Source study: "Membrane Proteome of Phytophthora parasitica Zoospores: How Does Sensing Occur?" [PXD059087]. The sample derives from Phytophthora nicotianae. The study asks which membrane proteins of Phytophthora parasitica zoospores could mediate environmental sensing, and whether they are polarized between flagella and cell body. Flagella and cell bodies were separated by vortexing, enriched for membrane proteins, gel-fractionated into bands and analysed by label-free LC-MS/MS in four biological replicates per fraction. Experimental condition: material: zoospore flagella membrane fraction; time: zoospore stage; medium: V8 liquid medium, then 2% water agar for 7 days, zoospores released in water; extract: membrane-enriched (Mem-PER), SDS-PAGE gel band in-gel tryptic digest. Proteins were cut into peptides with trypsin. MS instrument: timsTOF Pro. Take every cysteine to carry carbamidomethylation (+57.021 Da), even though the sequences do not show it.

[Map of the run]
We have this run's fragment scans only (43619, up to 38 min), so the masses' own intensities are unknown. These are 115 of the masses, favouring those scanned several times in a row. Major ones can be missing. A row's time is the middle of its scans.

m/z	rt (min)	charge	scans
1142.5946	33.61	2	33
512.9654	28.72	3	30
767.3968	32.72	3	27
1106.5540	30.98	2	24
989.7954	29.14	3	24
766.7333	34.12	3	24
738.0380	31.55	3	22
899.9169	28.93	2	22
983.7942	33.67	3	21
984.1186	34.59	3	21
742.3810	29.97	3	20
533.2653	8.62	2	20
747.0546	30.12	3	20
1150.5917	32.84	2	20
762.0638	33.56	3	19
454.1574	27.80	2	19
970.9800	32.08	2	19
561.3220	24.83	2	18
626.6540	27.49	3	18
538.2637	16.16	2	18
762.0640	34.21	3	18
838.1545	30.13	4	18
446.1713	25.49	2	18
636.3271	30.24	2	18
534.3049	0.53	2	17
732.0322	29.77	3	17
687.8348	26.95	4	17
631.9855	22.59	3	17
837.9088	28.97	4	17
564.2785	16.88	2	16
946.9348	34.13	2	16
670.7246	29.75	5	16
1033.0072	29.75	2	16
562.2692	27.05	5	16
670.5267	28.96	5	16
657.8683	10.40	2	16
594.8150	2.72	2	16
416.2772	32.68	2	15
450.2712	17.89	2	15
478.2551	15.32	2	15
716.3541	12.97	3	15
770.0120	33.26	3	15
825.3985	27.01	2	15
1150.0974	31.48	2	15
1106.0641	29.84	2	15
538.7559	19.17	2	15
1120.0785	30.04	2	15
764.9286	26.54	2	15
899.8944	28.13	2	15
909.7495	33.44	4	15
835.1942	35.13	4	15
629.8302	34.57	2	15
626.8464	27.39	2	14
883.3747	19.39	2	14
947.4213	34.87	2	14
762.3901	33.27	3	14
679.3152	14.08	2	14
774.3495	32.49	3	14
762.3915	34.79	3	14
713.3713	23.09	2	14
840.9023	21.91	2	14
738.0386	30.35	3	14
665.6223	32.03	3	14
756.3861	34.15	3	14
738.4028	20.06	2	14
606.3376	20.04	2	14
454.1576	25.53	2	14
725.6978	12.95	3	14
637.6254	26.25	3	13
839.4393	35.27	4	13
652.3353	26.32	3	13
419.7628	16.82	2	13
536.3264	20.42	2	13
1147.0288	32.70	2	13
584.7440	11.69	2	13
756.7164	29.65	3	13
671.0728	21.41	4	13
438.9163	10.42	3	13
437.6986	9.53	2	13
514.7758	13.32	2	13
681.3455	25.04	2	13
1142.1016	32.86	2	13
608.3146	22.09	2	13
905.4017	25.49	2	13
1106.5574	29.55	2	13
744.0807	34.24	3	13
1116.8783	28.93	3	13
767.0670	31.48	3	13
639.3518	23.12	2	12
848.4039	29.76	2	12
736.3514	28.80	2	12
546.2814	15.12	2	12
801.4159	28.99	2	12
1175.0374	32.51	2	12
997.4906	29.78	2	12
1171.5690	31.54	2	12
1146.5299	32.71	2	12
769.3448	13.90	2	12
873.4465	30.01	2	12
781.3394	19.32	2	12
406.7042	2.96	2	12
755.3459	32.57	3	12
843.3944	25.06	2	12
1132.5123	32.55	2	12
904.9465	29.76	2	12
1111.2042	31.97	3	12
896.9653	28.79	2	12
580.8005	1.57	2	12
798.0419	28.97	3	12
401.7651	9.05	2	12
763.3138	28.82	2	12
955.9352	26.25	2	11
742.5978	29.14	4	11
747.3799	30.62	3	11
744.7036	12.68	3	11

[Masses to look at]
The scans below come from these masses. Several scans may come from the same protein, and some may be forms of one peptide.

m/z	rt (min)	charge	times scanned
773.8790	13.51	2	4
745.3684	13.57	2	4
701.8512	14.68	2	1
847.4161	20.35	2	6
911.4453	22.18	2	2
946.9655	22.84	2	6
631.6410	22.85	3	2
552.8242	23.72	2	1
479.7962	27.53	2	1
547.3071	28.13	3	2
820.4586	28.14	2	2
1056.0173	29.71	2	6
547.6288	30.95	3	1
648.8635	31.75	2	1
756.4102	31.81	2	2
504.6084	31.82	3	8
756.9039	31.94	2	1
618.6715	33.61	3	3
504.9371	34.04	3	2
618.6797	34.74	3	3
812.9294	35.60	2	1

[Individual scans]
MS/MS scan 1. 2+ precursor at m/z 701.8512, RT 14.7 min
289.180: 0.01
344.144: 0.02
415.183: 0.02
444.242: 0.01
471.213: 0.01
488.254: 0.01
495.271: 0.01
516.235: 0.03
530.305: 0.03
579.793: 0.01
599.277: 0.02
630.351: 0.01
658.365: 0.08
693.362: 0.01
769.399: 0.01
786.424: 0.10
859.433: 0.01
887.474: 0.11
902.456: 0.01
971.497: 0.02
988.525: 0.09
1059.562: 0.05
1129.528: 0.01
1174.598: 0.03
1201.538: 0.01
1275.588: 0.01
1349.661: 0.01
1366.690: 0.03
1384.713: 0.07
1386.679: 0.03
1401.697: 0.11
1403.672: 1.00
Matched peaks: 530.305: y4 | 658.365: y5 +Q | 786.424: y6 +Q | 887.474: y7 +T | 444.242: y7++ | 988.525: y8 +T | 1059.562: y9 +A | 1174.598: y10 +D | 344.144: b3 +DLD | 415.183: b4 +A | 516.235: b5 +T | 769.399: y6-NH3 | 971.497: y8-NH3 | 599.277: b6-H2O
Candidate: DLDATTQQQLNR
How sure: 99%
Next best: none in contention

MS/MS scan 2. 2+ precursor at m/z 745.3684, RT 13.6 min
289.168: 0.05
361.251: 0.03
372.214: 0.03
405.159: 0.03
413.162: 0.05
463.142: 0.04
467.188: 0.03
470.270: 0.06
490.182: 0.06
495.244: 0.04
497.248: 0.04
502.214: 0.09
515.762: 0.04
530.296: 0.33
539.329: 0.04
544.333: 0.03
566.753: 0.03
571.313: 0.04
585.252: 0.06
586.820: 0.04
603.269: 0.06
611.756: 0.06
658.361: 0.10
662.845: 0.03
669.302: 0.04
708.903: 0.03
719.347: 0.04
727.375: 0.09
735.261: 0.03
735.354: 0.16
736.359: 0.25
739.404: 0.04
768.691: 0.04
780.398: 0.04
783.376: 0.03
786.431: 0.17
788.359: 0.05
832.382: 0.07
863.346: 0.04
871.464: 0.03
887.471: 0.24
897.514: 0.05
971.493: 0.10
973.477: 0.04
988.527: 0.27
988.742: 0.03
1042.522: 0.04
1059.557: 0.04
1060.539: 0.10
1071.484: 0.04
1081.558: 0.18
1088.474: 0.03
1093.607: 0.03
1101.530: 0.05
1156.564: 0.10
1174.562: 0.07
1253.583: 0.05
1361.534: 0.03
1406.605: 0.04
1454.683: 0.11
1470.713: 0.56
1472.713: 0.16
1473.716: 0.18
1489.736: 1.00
Against scan 1, this peptide measures about 87.03 Da heavier. Recurring here: scan 1's y4, y5, y6, y7, y8 and y9. Moved by the same mass: that scan's b4 to 502.214 (b5 here), b5 to 603.269 (b6 here).
Matched peaks: 530.296: y4 | 658.361: y5 +Q | 786.431: y6 +Q | 887.471: y7 +T | 988.527: y8 +T | 1059.557: y9 +A | 1174.562: y10 +D | 502.214: b5 | 603.269: b6 +T | 832.382: b8 +TQ | 1088.474: b10 +QQ | 971.493: y8-NH3 | 1042.522: y9-NH3 | 1156.564: y10-H2O | 413.162: b4-H2O | 585.252: b6-H2O | 736.359: parent-H2O++ | 1489.736: parent
Candidate: SDLDATTQQQLNR
How sure: 99%
Next best: none in contention

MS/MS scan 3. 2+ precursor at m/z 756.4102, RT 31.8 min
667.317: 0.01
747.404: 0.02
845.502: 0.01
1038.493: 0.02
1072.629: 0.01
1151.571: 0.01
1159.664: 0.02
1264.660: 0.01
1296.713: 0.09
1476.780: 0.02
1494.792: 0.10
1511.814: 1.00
Matched peaks: 845.502: y7 | 1072.629: y9 +NI | 1159.664: y10 +S | 1296.713: y11 +H | 667.317: b6 | 1038.493: b9 +LEE | 1151.571: b10 +I | 1264.660: b11 +L | 747.404: parent-H2O++ | 1511.814: parent
Candidate: TNHSNILEEILTK
How sure: 99%
Next best: none in contention

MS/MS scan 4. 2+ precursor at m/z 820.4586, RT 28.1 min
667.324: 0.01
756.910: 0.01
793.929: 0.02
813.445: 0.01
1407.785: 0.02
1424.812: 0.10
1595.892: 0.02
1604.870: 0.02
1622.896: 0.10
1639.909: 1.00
Matched peaks: 1424.812: y12 | 667.324: b6 | 1407.785: y12-NH3 | 1639.909: parent
Candidate: TNHSNILEEILTKK
How sure: 60%
Next best: none in contention

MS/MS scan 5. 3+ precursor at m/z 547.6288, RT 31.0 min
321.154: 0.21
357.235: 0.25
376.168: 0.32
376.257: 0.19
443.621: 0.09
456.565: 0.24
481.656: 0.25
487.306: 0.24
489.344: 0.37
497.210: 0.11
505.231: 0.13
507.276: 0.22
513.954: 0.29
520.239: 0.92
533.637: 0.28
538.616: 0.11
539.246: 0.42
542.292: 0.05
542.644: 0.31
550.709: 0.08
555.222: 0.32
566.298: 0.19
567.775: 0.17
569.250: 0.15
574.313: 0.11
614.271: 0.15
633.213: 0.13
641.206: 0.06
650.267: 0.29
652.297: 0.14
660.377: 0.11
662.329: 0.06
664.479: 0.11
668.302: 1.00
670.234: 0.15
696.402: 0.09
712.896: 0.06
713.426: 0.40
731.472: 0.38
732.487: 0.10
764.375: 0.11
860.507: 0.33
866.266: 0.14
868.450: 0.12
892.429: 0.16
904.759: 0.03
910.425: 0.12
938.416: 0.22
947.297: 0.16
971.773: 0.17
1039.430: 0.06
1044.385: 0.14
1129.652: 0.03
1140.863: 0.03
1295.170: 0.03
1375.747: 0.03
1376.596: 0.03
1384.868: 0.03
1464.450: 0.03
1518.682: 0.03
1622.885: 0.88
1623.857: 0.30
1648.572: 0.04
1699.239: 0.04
Matched peaks: 376.257: y3 +TKK | 489.344: y4 +L | 731.472: y6 +EI | 860.507: y7 +E | 487.306: y8++ +L | 513.954: y13+++ | 555.222: b5 | 668.302: b6 +I | 910.425: b8 +LE | 520.239: b9++ +E | 357.235: y6-H2O++ | 892.429: b8-H2O | 567.775: b10-H2O++
Candidate: TNHSN(deam)ILEEILTKK
How sure: 55%
Next best: TN(deam)HSNILEEILTKK [35%]

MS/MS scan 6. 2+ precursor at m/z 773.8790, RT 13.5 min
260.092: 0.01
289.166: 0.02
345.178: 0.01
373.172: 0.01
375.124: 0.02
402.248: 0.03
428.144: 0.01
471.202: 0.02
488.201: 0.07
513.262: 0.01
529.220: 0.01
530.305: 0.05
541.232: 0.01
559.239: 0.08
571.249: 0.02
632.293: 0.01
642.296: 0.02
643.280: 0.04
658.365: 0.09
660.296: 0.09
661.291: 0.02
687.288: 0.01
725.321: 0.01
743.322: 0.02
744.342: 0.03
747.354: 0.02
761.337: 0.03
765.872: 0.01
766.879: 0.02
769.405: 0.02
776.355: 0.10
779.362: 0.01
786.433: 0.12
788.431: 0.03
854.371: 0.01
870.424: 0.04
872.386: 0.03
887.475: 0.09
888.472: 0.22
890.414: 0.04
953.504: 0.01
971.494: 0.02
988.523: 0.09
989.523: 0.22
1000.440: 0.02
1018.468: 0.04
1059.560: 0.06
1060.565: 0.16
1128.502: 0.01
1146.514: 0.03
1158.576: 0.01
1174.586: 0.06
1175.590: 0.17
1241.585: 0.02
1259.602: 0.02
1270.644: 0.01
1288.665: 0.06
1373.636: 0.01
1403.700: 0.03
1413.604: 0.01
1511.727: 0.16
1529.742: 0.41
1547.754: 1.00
Compared with scan 2, the neutral mass is about 57.02 Da heavier. The peaks in common include that scan's y4, y5, y6, y7, y8, y9 and y10. Moved by the same mass: scan 2's b5 to 559.239 (b6 here), b6 to 660.296 (b7 here).
Matched peaks: 289.166: y2 +NR | 402.248: y3 +L | 530.305: y4 +Q | 658.365: y5 +Q | 786.433: y6 +Q | 887.475: y7 +T | 988.523: y8 +T | 1059.560: y9 +A | 1174.586: y10 +D | 260.092: b3 +GSD | 373.172: b4 +L | 488.201: b5 +D | 559.239: b6 +A | 660.296: b7 +T | 761.337: b8 +T | 769.405: y6-NH3 | 971.494: y8-NH3 | 1270.644: y11-NH3 | 541.232: b6-H2O | 743.322: b8-H2O | 1000.440: b10-NH3 | 1241.585: b12-NH3 | 345.178: a4 | 632.293: a7
Candidate: GSDLDATTQQQLNR
How sure: 99%
Next best: none in contention

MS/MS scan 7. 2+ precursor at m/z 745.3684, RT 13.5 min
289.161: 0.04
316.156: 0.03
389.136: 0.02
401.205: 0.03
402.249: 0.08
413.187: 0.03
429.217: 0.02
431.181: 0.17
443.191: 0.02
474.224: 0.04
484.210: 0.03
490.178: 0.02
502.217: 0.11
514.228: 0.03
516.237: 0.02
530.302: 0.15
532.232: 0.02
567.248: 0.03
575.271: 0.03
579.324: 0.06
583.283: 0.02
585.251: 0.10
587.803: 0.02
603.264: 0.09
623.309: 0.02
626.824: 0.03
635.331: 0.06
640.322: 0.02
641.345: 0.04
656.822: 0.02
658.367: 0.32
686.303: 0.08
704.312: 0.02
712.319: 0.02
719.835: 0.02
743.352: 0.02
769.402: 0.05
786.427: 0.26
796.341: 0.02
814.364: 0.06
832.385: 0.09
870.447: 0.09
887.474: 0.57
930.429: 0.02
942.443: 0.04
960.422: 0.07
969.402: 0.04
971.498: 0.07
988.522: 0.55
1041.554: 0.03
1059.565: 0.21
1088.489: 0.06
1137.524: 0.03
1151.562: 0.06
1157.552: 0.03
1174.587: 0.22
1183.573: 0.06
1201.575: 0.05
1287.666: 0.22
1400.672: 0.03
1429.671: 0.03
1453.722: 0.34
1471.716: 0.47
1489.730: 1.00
The same precursor as scan 2 and at about the same time. Recurring here: that scan's b10, y4, y5, y6, y7, y8, y9 and y10.
Matched peaks: 289.161: y2 +NR | 402.249: y3 +L | 530.302: y4 +Q | 658.367: y5 +Q | 786.427: y6 +Q | 887.474: y7 +T | 988.522: y8 +T | 1059.565: y9 +A | 1174.587: y10 +D | 587.803: y10++ | 1287.666: y11 +L | 316.156: b3 +SDL | 431.181: b4 +D | 502.217: b5 +A | 603.264: b6 +T | 704.312: b7 +T | 960.422: b9 +QQ | 1088.489: b10 +Q | 1201.575: b11 +L | 641.345: y5-NH3 | 769.402: y6-NH3 | 870.447: y7-NH3 | 971.498: y8-NH3 | 1041.554: y9-H2O | 1157.552: y10-NH3 | 635.331: y11-H2O++ | 484.210: b5-H2O | 585.251: b6-H2O | 686.303: b7-H2O | 814.364: b8-H2O | 1183.573: b11-H2O | 474.224: a5 | 575.271: a6 | 1489.730: parent | 401.205: int. LDAT
Candidate: SDLDATTQQQLNR
How sure: 99%
Next best: none in contention

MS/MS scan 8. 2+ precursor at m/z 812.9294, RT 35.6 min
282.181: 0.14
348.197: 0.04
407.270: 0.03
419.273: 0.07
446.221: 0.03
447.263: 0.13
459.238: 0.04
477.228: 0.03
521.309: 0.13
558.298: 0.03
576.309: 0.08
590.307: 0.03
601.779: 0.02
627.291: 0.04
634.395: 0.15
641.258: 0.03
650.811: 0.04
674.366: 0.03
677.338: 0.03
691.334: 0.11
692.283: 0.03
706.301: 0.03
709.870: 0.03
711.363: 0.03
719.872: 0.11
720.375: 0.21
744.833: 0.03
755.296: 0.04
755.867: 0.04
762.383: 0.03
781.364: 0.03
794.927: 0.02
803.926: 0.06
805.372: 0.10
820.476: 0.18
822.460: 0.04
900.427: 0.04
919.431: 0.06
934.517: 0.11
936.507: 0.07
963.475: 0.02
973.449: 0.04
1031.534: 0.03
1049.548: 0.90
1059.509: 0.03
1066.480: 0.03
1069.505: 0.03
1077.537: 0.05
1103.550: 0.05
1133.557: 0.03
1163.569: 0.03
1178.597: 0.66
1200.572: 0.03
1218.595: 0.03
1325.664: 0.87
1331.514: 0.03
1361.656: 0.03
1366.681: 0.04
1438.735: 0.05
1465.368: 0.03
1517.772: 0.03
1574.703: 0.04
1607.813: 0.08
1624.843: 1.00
Matched peaks: 407.270: y3 +FIK | 521.309: y4 +N | 634.395: y5 +L | 820.476: y6 +W | 934.517: y7 +N | 1049.548: y8 +N(deam) | 1178.597: y9 +E | 1325.664: y10 +F | 1438.735: y11 +I | 719.872: y11++ | 447.263: b4 | 576.309: b5 +E | 691.334: b6 +N(deam) | 805.372: b7 +N | 1218.595: b10 +WLN | 711.363: y11-NH3++ | 282.181: b3-H2O | 558.298: b5-H2O | 973.449: b8-H2O | 1200.572: b10-H2O | 803.926: parent-H2O++ | 1624.843: parent | 348.197: int. SIF
Candidate: VSIFEN(deam)NWLNFIK
How sure: 99%
Next best: none in contention

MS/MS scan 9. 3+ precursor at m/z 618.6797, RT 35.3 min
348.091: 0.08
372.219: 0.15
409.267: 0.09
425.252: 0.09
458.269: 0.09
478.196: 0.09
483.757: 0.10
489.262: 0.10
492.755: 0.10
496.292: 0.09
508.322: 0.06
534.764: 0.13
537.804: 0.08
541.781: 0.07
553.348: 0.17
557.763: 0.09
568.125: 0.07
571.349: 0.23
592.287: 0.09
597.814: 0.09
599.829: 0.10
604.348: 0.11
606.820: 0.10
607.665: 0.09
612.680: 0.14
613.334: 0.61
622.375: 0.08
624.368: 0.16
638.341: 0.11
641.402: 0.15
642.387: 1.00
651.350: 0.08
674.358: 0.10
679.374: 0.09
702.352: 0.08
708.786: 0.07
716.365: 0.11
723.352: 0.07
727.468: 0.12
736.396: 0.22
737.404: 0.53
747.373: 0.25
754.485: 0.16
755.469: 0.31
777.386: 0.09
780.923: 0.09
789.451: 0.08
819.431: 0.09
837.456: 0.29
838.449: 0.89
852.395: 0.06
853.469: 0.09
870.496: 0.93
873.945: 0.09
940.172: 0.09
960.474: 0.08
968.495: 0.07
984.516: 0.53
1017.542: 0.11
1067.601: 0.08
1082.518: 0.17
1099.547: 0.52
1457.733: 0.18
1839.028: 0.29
Matched peaks: 508.322: y4 | 736.396: y6 +NN | 837.456: y7 +T | 984.516: y8 +F | 492.755: y8++ | 1099.547: y9 +D | 606.820: y10++ +I | 458.269: b4 | 571.349: b5 +L | 642.387: b6 +A | 755.469: b7 +I | 870.496: b8 +D | 1017.542: b9 +F | 747.373: b13++ | 604.348: y5-H2O | 819.431: y7-H2O | 483.757: y8-H2O++ | 1082.518: y9-NH3 | 597.814: y10-H2O++ | 624.368: b6-H2O | 853.469: b8-NH3 | 612.680: parent-H2O+++ | 478.196: int. DFTN
Candidate: KLN(deam)TLAIDFTNNFITK
How sure: 95%
Next best: none in contention

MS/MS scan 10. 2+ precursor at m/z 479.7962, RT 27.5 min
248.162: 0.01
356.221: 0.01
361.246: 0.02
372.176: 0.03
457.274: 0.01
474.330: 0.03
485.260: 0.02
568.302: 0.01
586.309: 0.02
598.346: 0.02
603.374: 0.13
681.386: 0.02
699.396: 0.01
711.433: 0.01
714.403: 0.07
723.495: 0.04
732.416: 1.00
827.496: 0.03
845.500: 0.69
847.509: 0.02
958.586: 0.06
Against scan 3, the neutral mass is about 553.23 Da lighter. Shared peaks include scan 3's y7. Shifted by that mass: that scan's b9 to 485.260 (b4 here), b10 to 598.346 (b5 here), b11 to 711.433 (b6 here).
Matched peaks: 248.162: y2 +TK | 361.246: y3 +L | 474.330: y4 +I | 603.374: y5 +E | 732.416: y6 +E | 845.500: y7 +L | 356.221: b3 +ILE | 485.260: b4 +E | 598.346: b5 +I | 711.433: b6 +L | 714.403: y6-H2O | 827.496: y7-H2O | 958.586: parent | 372.176: int. LEE
Candidate: ILEEILTK
How sure: 99%
Next best: none in contention

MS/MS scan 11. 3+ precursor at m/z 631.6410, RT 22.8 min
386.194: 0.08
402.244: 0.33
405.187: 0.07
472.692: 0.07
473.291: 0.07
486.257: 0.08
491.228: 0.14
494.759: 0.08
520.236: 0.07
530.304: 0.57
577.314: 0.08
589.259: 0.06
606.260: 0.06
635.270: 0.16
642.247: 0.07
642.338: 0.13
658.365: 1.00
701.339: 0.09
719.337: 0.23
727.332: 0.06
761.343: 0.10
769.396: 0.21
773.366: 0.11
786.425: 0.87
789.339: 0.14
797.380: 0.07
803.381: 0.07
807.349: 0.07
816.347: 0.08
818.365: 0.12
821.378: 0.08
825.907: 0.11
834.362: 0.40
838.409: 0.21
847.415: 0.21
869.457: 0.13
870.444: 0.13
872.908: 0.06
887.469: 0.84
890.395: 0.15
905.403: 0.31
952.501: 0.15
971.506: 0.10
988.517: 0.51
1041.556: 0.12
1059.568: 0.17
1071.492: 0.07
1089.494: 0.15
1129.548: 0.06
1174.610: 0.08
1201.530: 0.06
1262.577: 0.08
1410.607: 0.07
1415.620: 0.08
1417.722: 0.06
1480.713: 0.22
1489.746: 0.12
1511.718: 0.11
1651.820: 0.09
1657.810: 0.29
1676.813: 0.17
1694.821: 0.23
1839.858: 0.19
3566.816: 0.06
Against scan 6, this peptide measures about 346.16 Da heavier. The peaks in common include scan 6's y3, y4, y5, y6, y7, y8 and y9. Shifted by that mass: scan 6's b3 to 606.260 (b6 here), b4 to 719.337 (b7 here), b5 to 834.362 (b8 here), b6 to 905.403 (b9 here).
Matched peaks: 402.244: y3 +LNR | 530.304: y4 +Q | 658.365: y5 +Q | 786.425: y6 +Q | 887.469: y7 +T | 988.517: y8 +T | 494.759: y8++ | 1059.568: y9 +A | 1489.746: y13 | 847.415: y15++ +FG | 491.228: b5 | 606.260: b6 +D | 719.337: b7 +L | 834.362: b8 +D | 905.403: b9 +A | 769.396: y6-NH3 | 869.457: y7-H2O | 870.444: y7-NH3 | 971.506: y8-NH3 | 486.257: y8-NH3++ | 1041.556: y9-H2O | 1676.813: y15-NH3 | 838.409: y15-H2O++ | 701.339: b7-H2O | 816.347: b8-H2O | 1089.494: b11-H2O
Candidate: AQFGSDLDATTQQQLNR
How sure: 99%
Next best: none in contention

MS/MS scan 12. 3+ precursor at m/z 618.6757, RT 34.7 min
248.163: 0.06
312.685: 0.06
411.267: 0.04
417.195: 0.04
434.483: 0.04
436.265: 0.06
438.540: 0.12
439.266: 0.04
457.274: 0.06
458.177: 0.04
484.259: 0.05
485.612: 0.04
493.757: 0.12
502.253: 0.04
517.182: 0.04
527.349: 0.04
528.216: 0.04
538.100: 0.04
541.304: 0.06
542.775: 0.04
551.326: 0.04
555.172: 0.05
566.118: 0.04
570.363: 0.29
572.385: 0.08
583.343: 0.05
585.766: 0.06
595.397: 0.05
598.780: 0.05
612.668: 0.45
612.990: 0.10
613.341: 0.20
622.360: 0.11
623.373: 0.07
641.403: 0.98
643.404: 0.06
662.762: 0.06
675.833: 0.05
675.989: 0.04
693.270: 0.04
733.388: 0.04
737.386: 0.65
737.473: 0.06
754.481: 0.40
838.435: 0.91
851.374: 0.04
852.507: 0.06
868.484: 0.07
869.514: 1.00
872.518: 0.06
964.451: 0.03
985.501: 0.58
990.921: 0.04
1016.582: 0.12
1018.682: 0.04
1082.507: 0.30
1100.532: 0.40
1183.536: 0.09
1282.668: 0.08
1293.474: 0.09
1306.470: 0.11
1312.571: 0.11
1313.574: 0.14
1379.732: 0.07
Matched peaks: 248.163: y2 +TK | 622.360: y5 +NFI | 737.386: y6 +N(deam) | 838.435: y7 +T | 985.501: y8 +F | 1100.532: y9 +D | 457.274: b4 | 570.363: b5 +L | 641.403: b6 +A | 754.481: b7 +I | 869.514: b8 +D | 1016.582: b9 +F | 1379.732: y12-H2O | 439.266: b4-H2O | 612.668: parent-H2O+++
Candidate: KLNTLAIDFTN(deam)NFITK
How sure: 95%
Next best: none in contention

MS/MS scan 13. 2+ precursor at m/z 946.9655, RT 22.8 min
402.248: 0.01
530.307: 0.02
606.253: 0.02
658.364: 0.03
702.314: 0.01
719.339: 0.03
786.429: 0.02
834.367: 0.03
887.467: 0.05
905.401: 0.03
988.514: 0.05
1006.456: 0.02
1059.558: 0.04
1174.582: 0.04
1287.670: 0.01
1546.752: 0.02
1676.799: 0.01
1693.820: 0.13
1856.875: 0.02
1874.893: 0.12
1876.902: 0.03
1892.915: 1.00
The same neutral mass as scan 11, at another charge and at about the same time. Shared peaks include that scan's b9, y3, y4, y5, y6, y7, y8 and y9.
Matched peaks: 402.248: y3 +LNR | 530.307: y4 +Q | 658.364: y5 +Q | 786.429: y6 +Q | 887.467: y7 +T | 988.514: y8 +T | 1059.558: y9 +A | 1174.582: y10 +D | 1287.670: y11 +L | 1546.752: y14 +GSD | 1693.820: y15 +F | 606.253: b6 | 719.339: b7 +L | 834.367: b8 +D | 905.401: b9 +A | 1006.456: b10 +T | 1676.799: y15-NH3 | 702.314: b7-NH3 | 1892.915: parent
Candidate: AQFGSDLDATTQQQLNR
How sure: 99%
Next best: none in contention

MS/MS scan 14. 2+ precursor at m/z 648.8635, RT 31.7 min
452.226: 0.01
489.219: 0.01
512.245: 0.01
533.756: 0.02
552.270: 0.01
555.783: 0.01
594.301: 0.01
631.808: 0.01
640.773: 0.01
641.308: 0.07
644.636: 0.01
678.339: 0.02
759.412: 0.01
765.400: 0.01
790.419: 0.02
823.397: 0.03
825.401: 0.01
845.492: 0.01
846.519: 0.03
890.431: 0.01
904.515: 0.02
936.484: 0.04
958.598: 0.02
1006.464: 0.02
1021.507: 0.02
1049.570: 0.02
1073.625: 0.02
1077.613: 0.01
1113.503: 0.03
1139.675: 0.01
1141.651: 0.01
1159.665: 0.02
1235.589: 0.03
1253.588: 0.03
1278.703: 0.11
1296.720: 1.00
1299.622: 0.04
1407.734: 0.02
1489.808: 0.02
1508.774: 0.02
Compared with scan 3, the neutral mass is about 215.09 Da lighter. The peaks in common include that scan's y7 and y10. Moved by the same mass: scan 3's b6 to 452.226 (b4 here), b9 to 823.397 (b7 here), b10 to 936.484 (b8 here), b11 to 1049.570 (b9 here).
Matched peaks: 845.492: y7 | 958.598: y8 +I | 1159.665: y10 +SN | 452.226: b4 | 823.397: b7 +LEE | 936.484: b8 +I | 1049.570: b9 +L | 1141.651: y10-H2O | 1296.720: parent
Candidate: HSNILEEILTK
How sure: 90%
Next best: none in contention

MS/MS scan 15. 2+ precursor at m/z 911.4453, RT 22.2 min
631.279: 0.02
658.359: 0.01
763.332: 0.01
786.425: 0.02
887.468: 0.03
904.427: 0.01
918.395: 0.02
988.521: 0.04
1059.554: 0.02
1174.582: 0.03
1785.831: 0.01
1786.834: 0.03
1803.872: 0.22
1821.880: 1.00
Compared with scan 11, this peptide measures about 71.03 Da lighter. The peaks in common include that scan's y5, y6, y7, y8 and y9. Moved by the same mass: that scan's b8 to 763.332 (b7 here).
Matched peaks: 658.359: y5 | 786.425: y6 +Q | 887.468: y7 +T | 988.521: y8 +T | 1059.554: y9 +A | 1174.582: y10 +D | 763.332: b7 | 631.279: b6-NH3 | 918.395: b9-NH3 | 1821.880: parent
Candidate: QFGSDLDATTQQQLNR
How sure: 90%
Next best: none in contention

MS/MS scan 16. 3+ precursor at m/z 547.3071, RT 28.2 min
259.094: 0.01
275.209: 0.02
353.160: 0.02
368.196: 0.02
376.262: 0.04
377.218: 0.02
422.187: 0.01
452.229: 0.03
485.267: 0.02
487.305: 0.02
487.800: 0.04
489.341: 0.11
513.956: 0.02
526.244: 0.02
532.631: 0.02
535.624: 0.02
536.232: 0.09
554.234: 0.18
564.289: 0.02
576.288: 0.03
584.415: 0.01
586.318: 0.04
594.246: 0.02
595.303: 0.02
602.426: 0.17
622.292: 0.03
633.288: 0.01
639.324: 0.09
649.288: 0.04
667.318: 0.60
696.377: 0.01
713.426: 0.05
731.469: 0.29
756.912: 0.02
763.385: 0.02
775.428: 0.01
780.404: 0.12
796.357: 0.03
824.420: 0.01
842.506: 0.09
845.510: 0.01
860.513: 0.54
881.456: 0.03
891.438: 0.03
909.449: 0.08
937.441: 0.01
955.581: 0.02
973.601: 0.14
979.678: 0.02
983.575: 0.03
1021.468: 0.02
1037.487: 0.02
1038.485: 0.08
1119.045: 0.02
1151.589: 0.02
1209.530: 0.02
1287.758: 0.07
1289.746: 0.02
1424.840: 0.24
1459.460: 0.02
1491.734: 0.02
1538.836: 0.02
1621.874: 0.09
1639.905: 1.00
Against scan 3, this peptide measures about 128.09 Da heavier. The peaks in common include that scan's b6, b9 and b10. Moved by the same mass: scan 3's y7 to 973.601 (y8 here), y10 to 1287.758 (y11 here).
Matched peaks: 275.209: y2 +KK | 376.262: y3 +T | 489.341: y4 +L | 602.426: y5 +I | 731.469: y6 +E | 860.513: y7 +E | 973.601: y8 +L | 487.305: y8++ | 1287.758: y11 +SNI | 353.160: b3 +TNH | 554.234: b5 +SN | 667.318: b6 +I | 780.404: b7 +L | 909.449: b8 +E | 1038.485: b9 +E | 1151.589: b10 +I | 576.288: b10++ | 584.415: y5-H2O | 842.506: y7-H2O | 955.581: y8-H2O | 763.385: b7-NH3 | 891.438: b8-H2O | 1021.468: b9-NH3 | 639.324: a6 | 881.456: a8 | 1639.905: parent | 259.094: int. EE | 452.229: int. HSNI
Candidate: TNHSNILEEILTKK
How sure: 99%
Next best: none in contention

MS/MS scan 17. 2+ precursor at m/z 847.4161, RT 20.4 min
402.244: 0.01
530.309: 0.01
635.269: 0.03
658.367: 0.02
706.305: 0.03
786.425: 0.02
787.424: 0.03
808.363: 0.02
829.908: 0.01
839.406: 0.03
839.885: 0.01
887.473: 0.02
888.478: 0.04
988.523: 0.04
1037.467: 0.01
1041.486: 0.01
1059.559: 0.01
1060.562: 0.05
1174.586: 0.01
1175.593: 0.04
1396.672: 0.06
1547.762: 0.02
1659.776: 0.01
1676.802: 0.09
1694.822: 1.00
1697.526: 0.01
Relative to scan 15, the neutral mass is about 128.06 Da lighter. Shared peaks include that scan's y5, y6, y7, y8, y9 and y10. Moved by the same mass: that scan's b7 to 635.269 (b6 here).
Matched peaks: 402.244: y3 +LNR | 530.309: y4 +Q | 658.367: y5 +Q | 786.425: y6 +Q | 887.473: y7 +T | 988.523: y8 +T | 1059.559: y9 +A | 1174.586: y10 +D | 635.269: b6 | 706.305: b7 +A
Candidate: FGSDLDATTQQQLNR
How sure: 90%
Next best: none in contention

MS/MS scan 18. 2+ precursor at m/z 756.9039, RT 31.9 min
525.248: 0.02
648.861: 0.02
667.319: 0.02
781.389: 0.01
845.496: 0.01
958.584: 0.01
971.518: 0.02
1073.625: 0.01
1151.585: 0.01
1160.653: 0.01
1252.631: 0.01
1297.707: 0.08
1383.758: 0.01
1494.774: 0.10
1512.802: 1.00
Compared with scan 3, the neutral mass is about 0.99 Da heavier. Shared peaks include that scan's y7. Shifted by that mass: scan 3's y9 to 1073.625, y10 to 1160.653, y11 to 1297.707.
Matched peaks: 845.496: y7 | 958.584: y8 +I | 1073.625: y9 +N(deam) | 1160.653: y10 +S | 1297.707: y11 +H | 781.389: b7 | 1512.802: parent
Candidate: TNHSN(deam)ILEEILTK
How sure: 85%
Next best: none in contention

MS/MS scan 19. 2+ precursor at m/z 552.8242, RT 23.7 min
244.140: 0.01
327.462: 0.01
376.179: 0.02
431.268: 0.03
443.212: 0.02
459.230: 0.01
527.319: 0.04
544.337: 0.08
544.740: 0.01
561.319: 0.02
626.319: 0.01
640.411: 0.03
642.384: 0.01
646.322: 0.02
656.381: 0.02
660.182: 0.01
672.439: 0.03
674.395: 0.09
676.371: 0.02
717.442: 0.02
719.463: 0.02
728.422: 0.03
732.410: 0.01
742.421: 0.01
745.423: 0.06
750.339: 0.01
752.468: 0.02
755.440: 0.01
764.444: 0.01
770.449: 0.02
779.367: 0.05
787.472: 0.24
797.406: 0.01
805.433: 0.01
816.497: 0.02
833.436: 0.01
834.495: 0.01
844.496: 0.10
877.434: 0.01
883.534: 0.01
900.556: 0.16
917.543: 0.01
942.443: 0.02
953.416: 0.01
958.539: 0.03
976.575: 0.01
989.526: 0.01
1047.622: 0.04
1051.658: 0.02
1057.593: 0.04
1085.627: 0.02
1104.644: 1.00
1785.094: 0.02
Matched peaks: 431.268: y4 | 544.337: y5 +I | 672.439: y6 +K | 787.472: y7 +D | 900.556: y8 +L | 1047.622: y9 +F | 674.395: b6 | 745.423: b7 +A | 844.496: b8 +V | 958.539: b9 +N | 527.319: y5-NH3 | 770.449: y7-NH3 | 883.534: y8-NH3 | 656.381: b6-H2O | 816.497: a8 | 1104.644: parent
Candidate: GFLDKIAVNK
How sure: 99%
Next best: none in contention

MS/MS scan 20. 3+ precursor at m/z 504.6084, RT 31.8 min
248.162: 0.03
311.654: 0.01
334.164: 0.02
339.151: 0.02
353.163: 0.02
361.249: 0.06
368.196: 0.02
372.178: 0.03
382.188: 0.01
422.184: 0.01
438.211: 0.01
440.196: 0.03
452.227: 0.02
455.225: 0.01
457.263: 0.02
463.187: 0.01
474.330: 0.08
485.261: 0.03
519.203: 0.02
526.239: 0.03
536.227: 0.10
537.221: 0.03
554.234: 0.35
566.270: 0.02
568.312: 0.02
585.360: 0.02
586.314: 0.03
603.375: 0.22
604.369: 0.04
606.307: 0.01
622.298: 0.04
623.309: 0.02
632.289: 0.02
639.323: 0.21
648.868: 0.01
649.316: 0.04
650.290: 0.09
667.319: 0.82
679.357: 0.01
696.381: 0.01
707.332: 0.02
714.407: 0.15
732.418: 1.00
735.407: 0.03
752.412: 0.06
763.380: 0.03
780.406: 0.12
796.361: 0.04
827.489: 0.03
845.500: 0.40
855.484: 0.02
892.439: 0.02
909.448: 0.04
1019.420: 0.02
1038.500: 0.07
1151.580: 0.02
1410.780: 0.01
Same neutral mass as scan 3, in a different charge state and at about the same time. The peaks in common include scan 3's b6, b9, b10 and y7.
Matched peaks: 248.162: y2 +TK | 361.249: y3 +L | 474.330: y4 +I | 603.375: y5 +E | 732.418: y6 +E | 845.500: y7 +L | 648.868: y11++ | 1410.780: y12 +N | 353.163: b3 +TNH | 440.196: b4 +S | 554.234: b5 +N | 667.319: b6 +I | 334.164: b6++ | 780.406: b7 +L | 909.448: b8 +E | 455.225: b8++ | 1038.500: b9 +E | 1151.580: b10 +I | 585.360: y5-H2O | 714.407: y6-H2O | 827.489: y7-H2O | 422.184: b4-H2O | 536.227: b5-H2O | 649.316: b6-H2O | 650.290: b6-NH3 | 763.380: b7-NH3 | 382.188: b7-NH3++ | 892.439: b8-NH3 | 526.239: a5 | 639.323: a6 | 752.412: a7 | 372.178: int. LEE | 452.227: int. HSNI | 485.261: int. ILEE
Candidate: TNHSNILEEILTK
How sure: 99%
Next best: none in contention

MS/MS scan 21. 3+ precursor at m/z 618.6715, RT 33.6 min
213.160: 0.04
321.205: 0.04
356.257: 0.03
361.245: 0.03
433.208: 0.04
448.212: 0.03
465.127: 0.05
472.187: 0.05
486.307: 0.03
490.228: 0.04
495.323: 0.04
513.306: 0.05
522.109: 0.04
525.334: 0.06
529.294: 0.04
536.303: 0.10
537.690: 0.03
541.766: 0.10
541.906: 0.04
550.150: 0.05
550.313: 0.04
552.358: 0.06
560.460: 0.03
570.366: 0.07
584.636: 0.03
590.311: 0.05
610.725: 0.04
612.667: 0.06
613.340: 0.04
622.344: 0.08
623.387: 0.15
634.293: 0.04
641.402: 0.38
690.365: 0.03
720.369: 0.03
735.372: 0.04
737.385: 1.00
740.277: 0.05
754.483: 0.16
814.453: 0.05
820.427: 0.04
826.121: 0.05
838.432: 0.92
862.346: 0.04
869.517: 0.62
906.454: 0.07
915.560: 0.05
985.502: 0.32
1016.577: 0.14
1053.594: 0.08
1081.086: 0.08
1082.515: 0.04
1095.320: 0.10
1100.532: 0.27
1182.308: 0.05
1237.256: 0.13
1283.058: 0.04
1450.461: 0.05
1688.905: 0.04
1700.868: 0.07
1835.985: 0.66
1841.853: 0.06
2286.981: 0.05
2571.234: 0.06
Matched peaks: 361.245: y3 +ITK | 737.385: y6 +NN(deam)F | 838.432: y7 +T | 985.502: y8 +F | 1100.532: y9 +D | 570.366: b5 | 641.402: b6 +A | 321.205: b6++ | 754.483: b7 +I | 869.517: b8 +D | 1016.577: b9 +F | 720.369: y6-NH3 | 820.427: y7-H2O | 1082.515: y9-H2O | 541.766: y9-H2O++ | 690.365: y12-H2O++ | 552.358: b5-H2O | 623.387: b6-H2O | 550.313: b10-H2O++ | 612.667: parent-H2O+++ | 490.228: int. NN(deam)FI
Candidate: KLNTLAIDFTNN(deam)FITK
How sure: 50%
Next best: KLNTLAIDFTN(deam)NFITK [40%]

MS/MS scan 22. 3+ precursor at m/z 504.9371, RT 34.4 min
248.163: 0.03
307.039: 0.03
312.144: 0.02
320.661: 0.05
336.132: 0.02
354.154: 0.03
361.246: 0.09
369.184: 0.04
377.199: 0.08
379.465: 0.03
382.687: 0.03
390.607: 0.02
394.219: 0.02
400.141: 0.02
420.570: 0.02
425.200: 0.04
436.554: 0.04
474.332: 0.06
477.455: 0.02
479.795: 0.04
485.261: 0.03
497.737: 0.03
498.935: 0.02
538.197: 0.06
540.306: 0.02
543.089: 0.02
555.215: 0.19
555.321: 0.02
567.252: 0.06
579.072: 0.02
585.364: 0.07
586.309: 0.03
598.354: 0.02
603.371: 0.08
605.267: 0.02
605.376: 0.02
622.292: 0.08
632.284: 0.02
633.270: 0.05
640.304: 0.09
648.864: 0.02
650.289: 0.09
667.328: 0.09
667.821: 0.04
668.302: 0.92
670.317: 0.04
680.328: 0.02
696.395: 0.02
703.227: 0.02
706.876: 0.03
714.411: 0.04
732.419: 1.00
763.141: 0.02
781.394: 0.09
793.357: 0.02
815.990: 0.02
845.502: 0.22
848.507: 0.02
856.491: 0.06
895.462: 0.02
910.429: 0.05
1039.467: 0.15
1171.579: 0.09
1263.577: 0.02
Compared with scan 3, this peptide measures about 0.98 Da heavier. Shared peaks include that scan's y7. Shifted by that mass: that scan's b6 to 668.302, b9 to 1039.467.
Matched peaks: 248.163: y2 +TK | 361.246: y3 +L | 474.332: y4 +I | 603.371: y5 +E | 732.419: y6 +E | 845.502: y7 +L | 479.795: y8++ +I | 648.864: y11++ +HSN | 555.215: b5 | 668.302: b6 +I | 781.394: b7 +L | 910.429: b8 +E | 1039.467: b9 +E | 585.364: y5-H2O | 714.411: y6-H2O | 336.132: b3-H2O | 538.197: b5-NH3 | 650.289: b6-H2O | 382.687: b7-NH3++ | 640.304: a6 | 498.935: parent-H2O+++ | 485.261: int. ILEE
Candidate: TN(deam)HSNILEEILTK
How sure: 90%
Next best: none in contention

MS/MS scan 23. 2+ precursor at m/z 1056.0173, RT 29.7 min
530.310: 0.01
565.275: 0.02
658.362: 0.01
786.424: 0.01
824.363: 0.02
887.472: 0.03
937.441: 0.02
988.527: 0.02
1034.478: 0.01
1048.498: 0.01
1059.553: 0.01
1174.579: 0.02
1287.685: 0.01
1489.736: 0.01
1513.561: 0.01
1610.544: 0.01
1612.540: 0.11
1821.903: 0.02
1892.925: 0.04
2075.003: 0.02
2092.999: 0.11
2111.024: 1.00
Relative to scan 13, this peptide measures about 218.10 Da heavier. The peaks in common include that scan's y4, y5, y6, y7, y8, y9, y10 and y11. Shifted by that mass: that scan's b6 to 824.363 (b8 here), b7 to 937.441 (b9 here).
Matched peaks: 530.310: y4 | 658.362: y5 +Q | 786.424: y6 +Q | 887.472: y7 +T | 988.527: y8 +T | 1059.553: y9 +A | 1174.579: y10 +D | 1287.685: y11 +L | 1489.736: y13 +SD | 1821.903: y16 +QFG | 1892.925: y17 +A | 565.275: b5 | 824.363: b8 +GSD | 937.441: b9 +L | 1034.478: b10-H2O | 2111.024: parent
Candidate: AFAQFGSDLDATTQQQLNR
How sure: 99%
Next best: none in contention

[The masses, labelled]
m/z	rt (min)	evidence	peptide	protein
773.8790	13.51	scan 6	GSDLDATTQQQLNR	atp1
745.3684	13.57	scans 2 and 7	SDLDATTQQQLNR	atp1
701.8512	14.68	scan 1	DLDATTQQQLNR	atp1
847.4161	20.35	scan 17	FGSDLDATTQQQLNR	atp1
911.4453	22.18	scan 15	QFGSDLDATTQQQLNR	atp1
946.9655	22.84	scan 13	AQFGSDLDATTQQQLNR	atp1
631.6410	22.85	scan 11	AQFGSDLDATTQQQLNR	atp1
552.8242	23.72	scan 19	GFLDKIAVNK	atp1
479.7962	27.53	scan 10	ILEEILTK	atp1
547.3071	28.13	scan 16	TNHSNILEEILTKK	atp1
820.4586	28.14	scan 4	TNHSNILEEILTKK (uncertain)	atp1, if the peptide is right
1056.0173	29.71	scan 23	AFAQFGSDLDATTQQQLNR	atp1
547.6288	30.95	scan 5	TNHSN(deam)ILEEILTKK (site uncertain)	atp1
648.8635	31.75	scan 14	HSNILEEILTK	atp1
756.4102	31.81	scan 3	TNHSNILEEILTK	atp1
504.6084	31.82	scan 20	TNHSNILEEILTK	atp1
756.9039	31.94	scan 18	TNHSN(deam)ILEEILTK	atp1
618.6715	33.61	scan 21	KLNTLAIDFTNN(deam)FITK (site uncertain)	atp1
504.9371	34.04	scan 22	TN(deam)HSNILEEILTK	atp1
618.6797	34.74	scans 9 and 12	KLN(deam)TLAIDFTNNFITK	atp1
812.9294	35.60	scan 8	VSIFEN(deam)NWLNFIK	atp1

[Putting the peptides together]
- Scans 1, 2, 3, 5, 6, 7, 8, 9, 10, 11, 12, 13, 14, 15, 16, 17, 18, 19, 20, 21, 22 and 23: 14 peptides of ATP synthase subunit alpha (atp1, A0A222AK68). These scans cover residues 400-418, 449-485 and 494-509 of its 509 residues. Scan 4 may belong here too.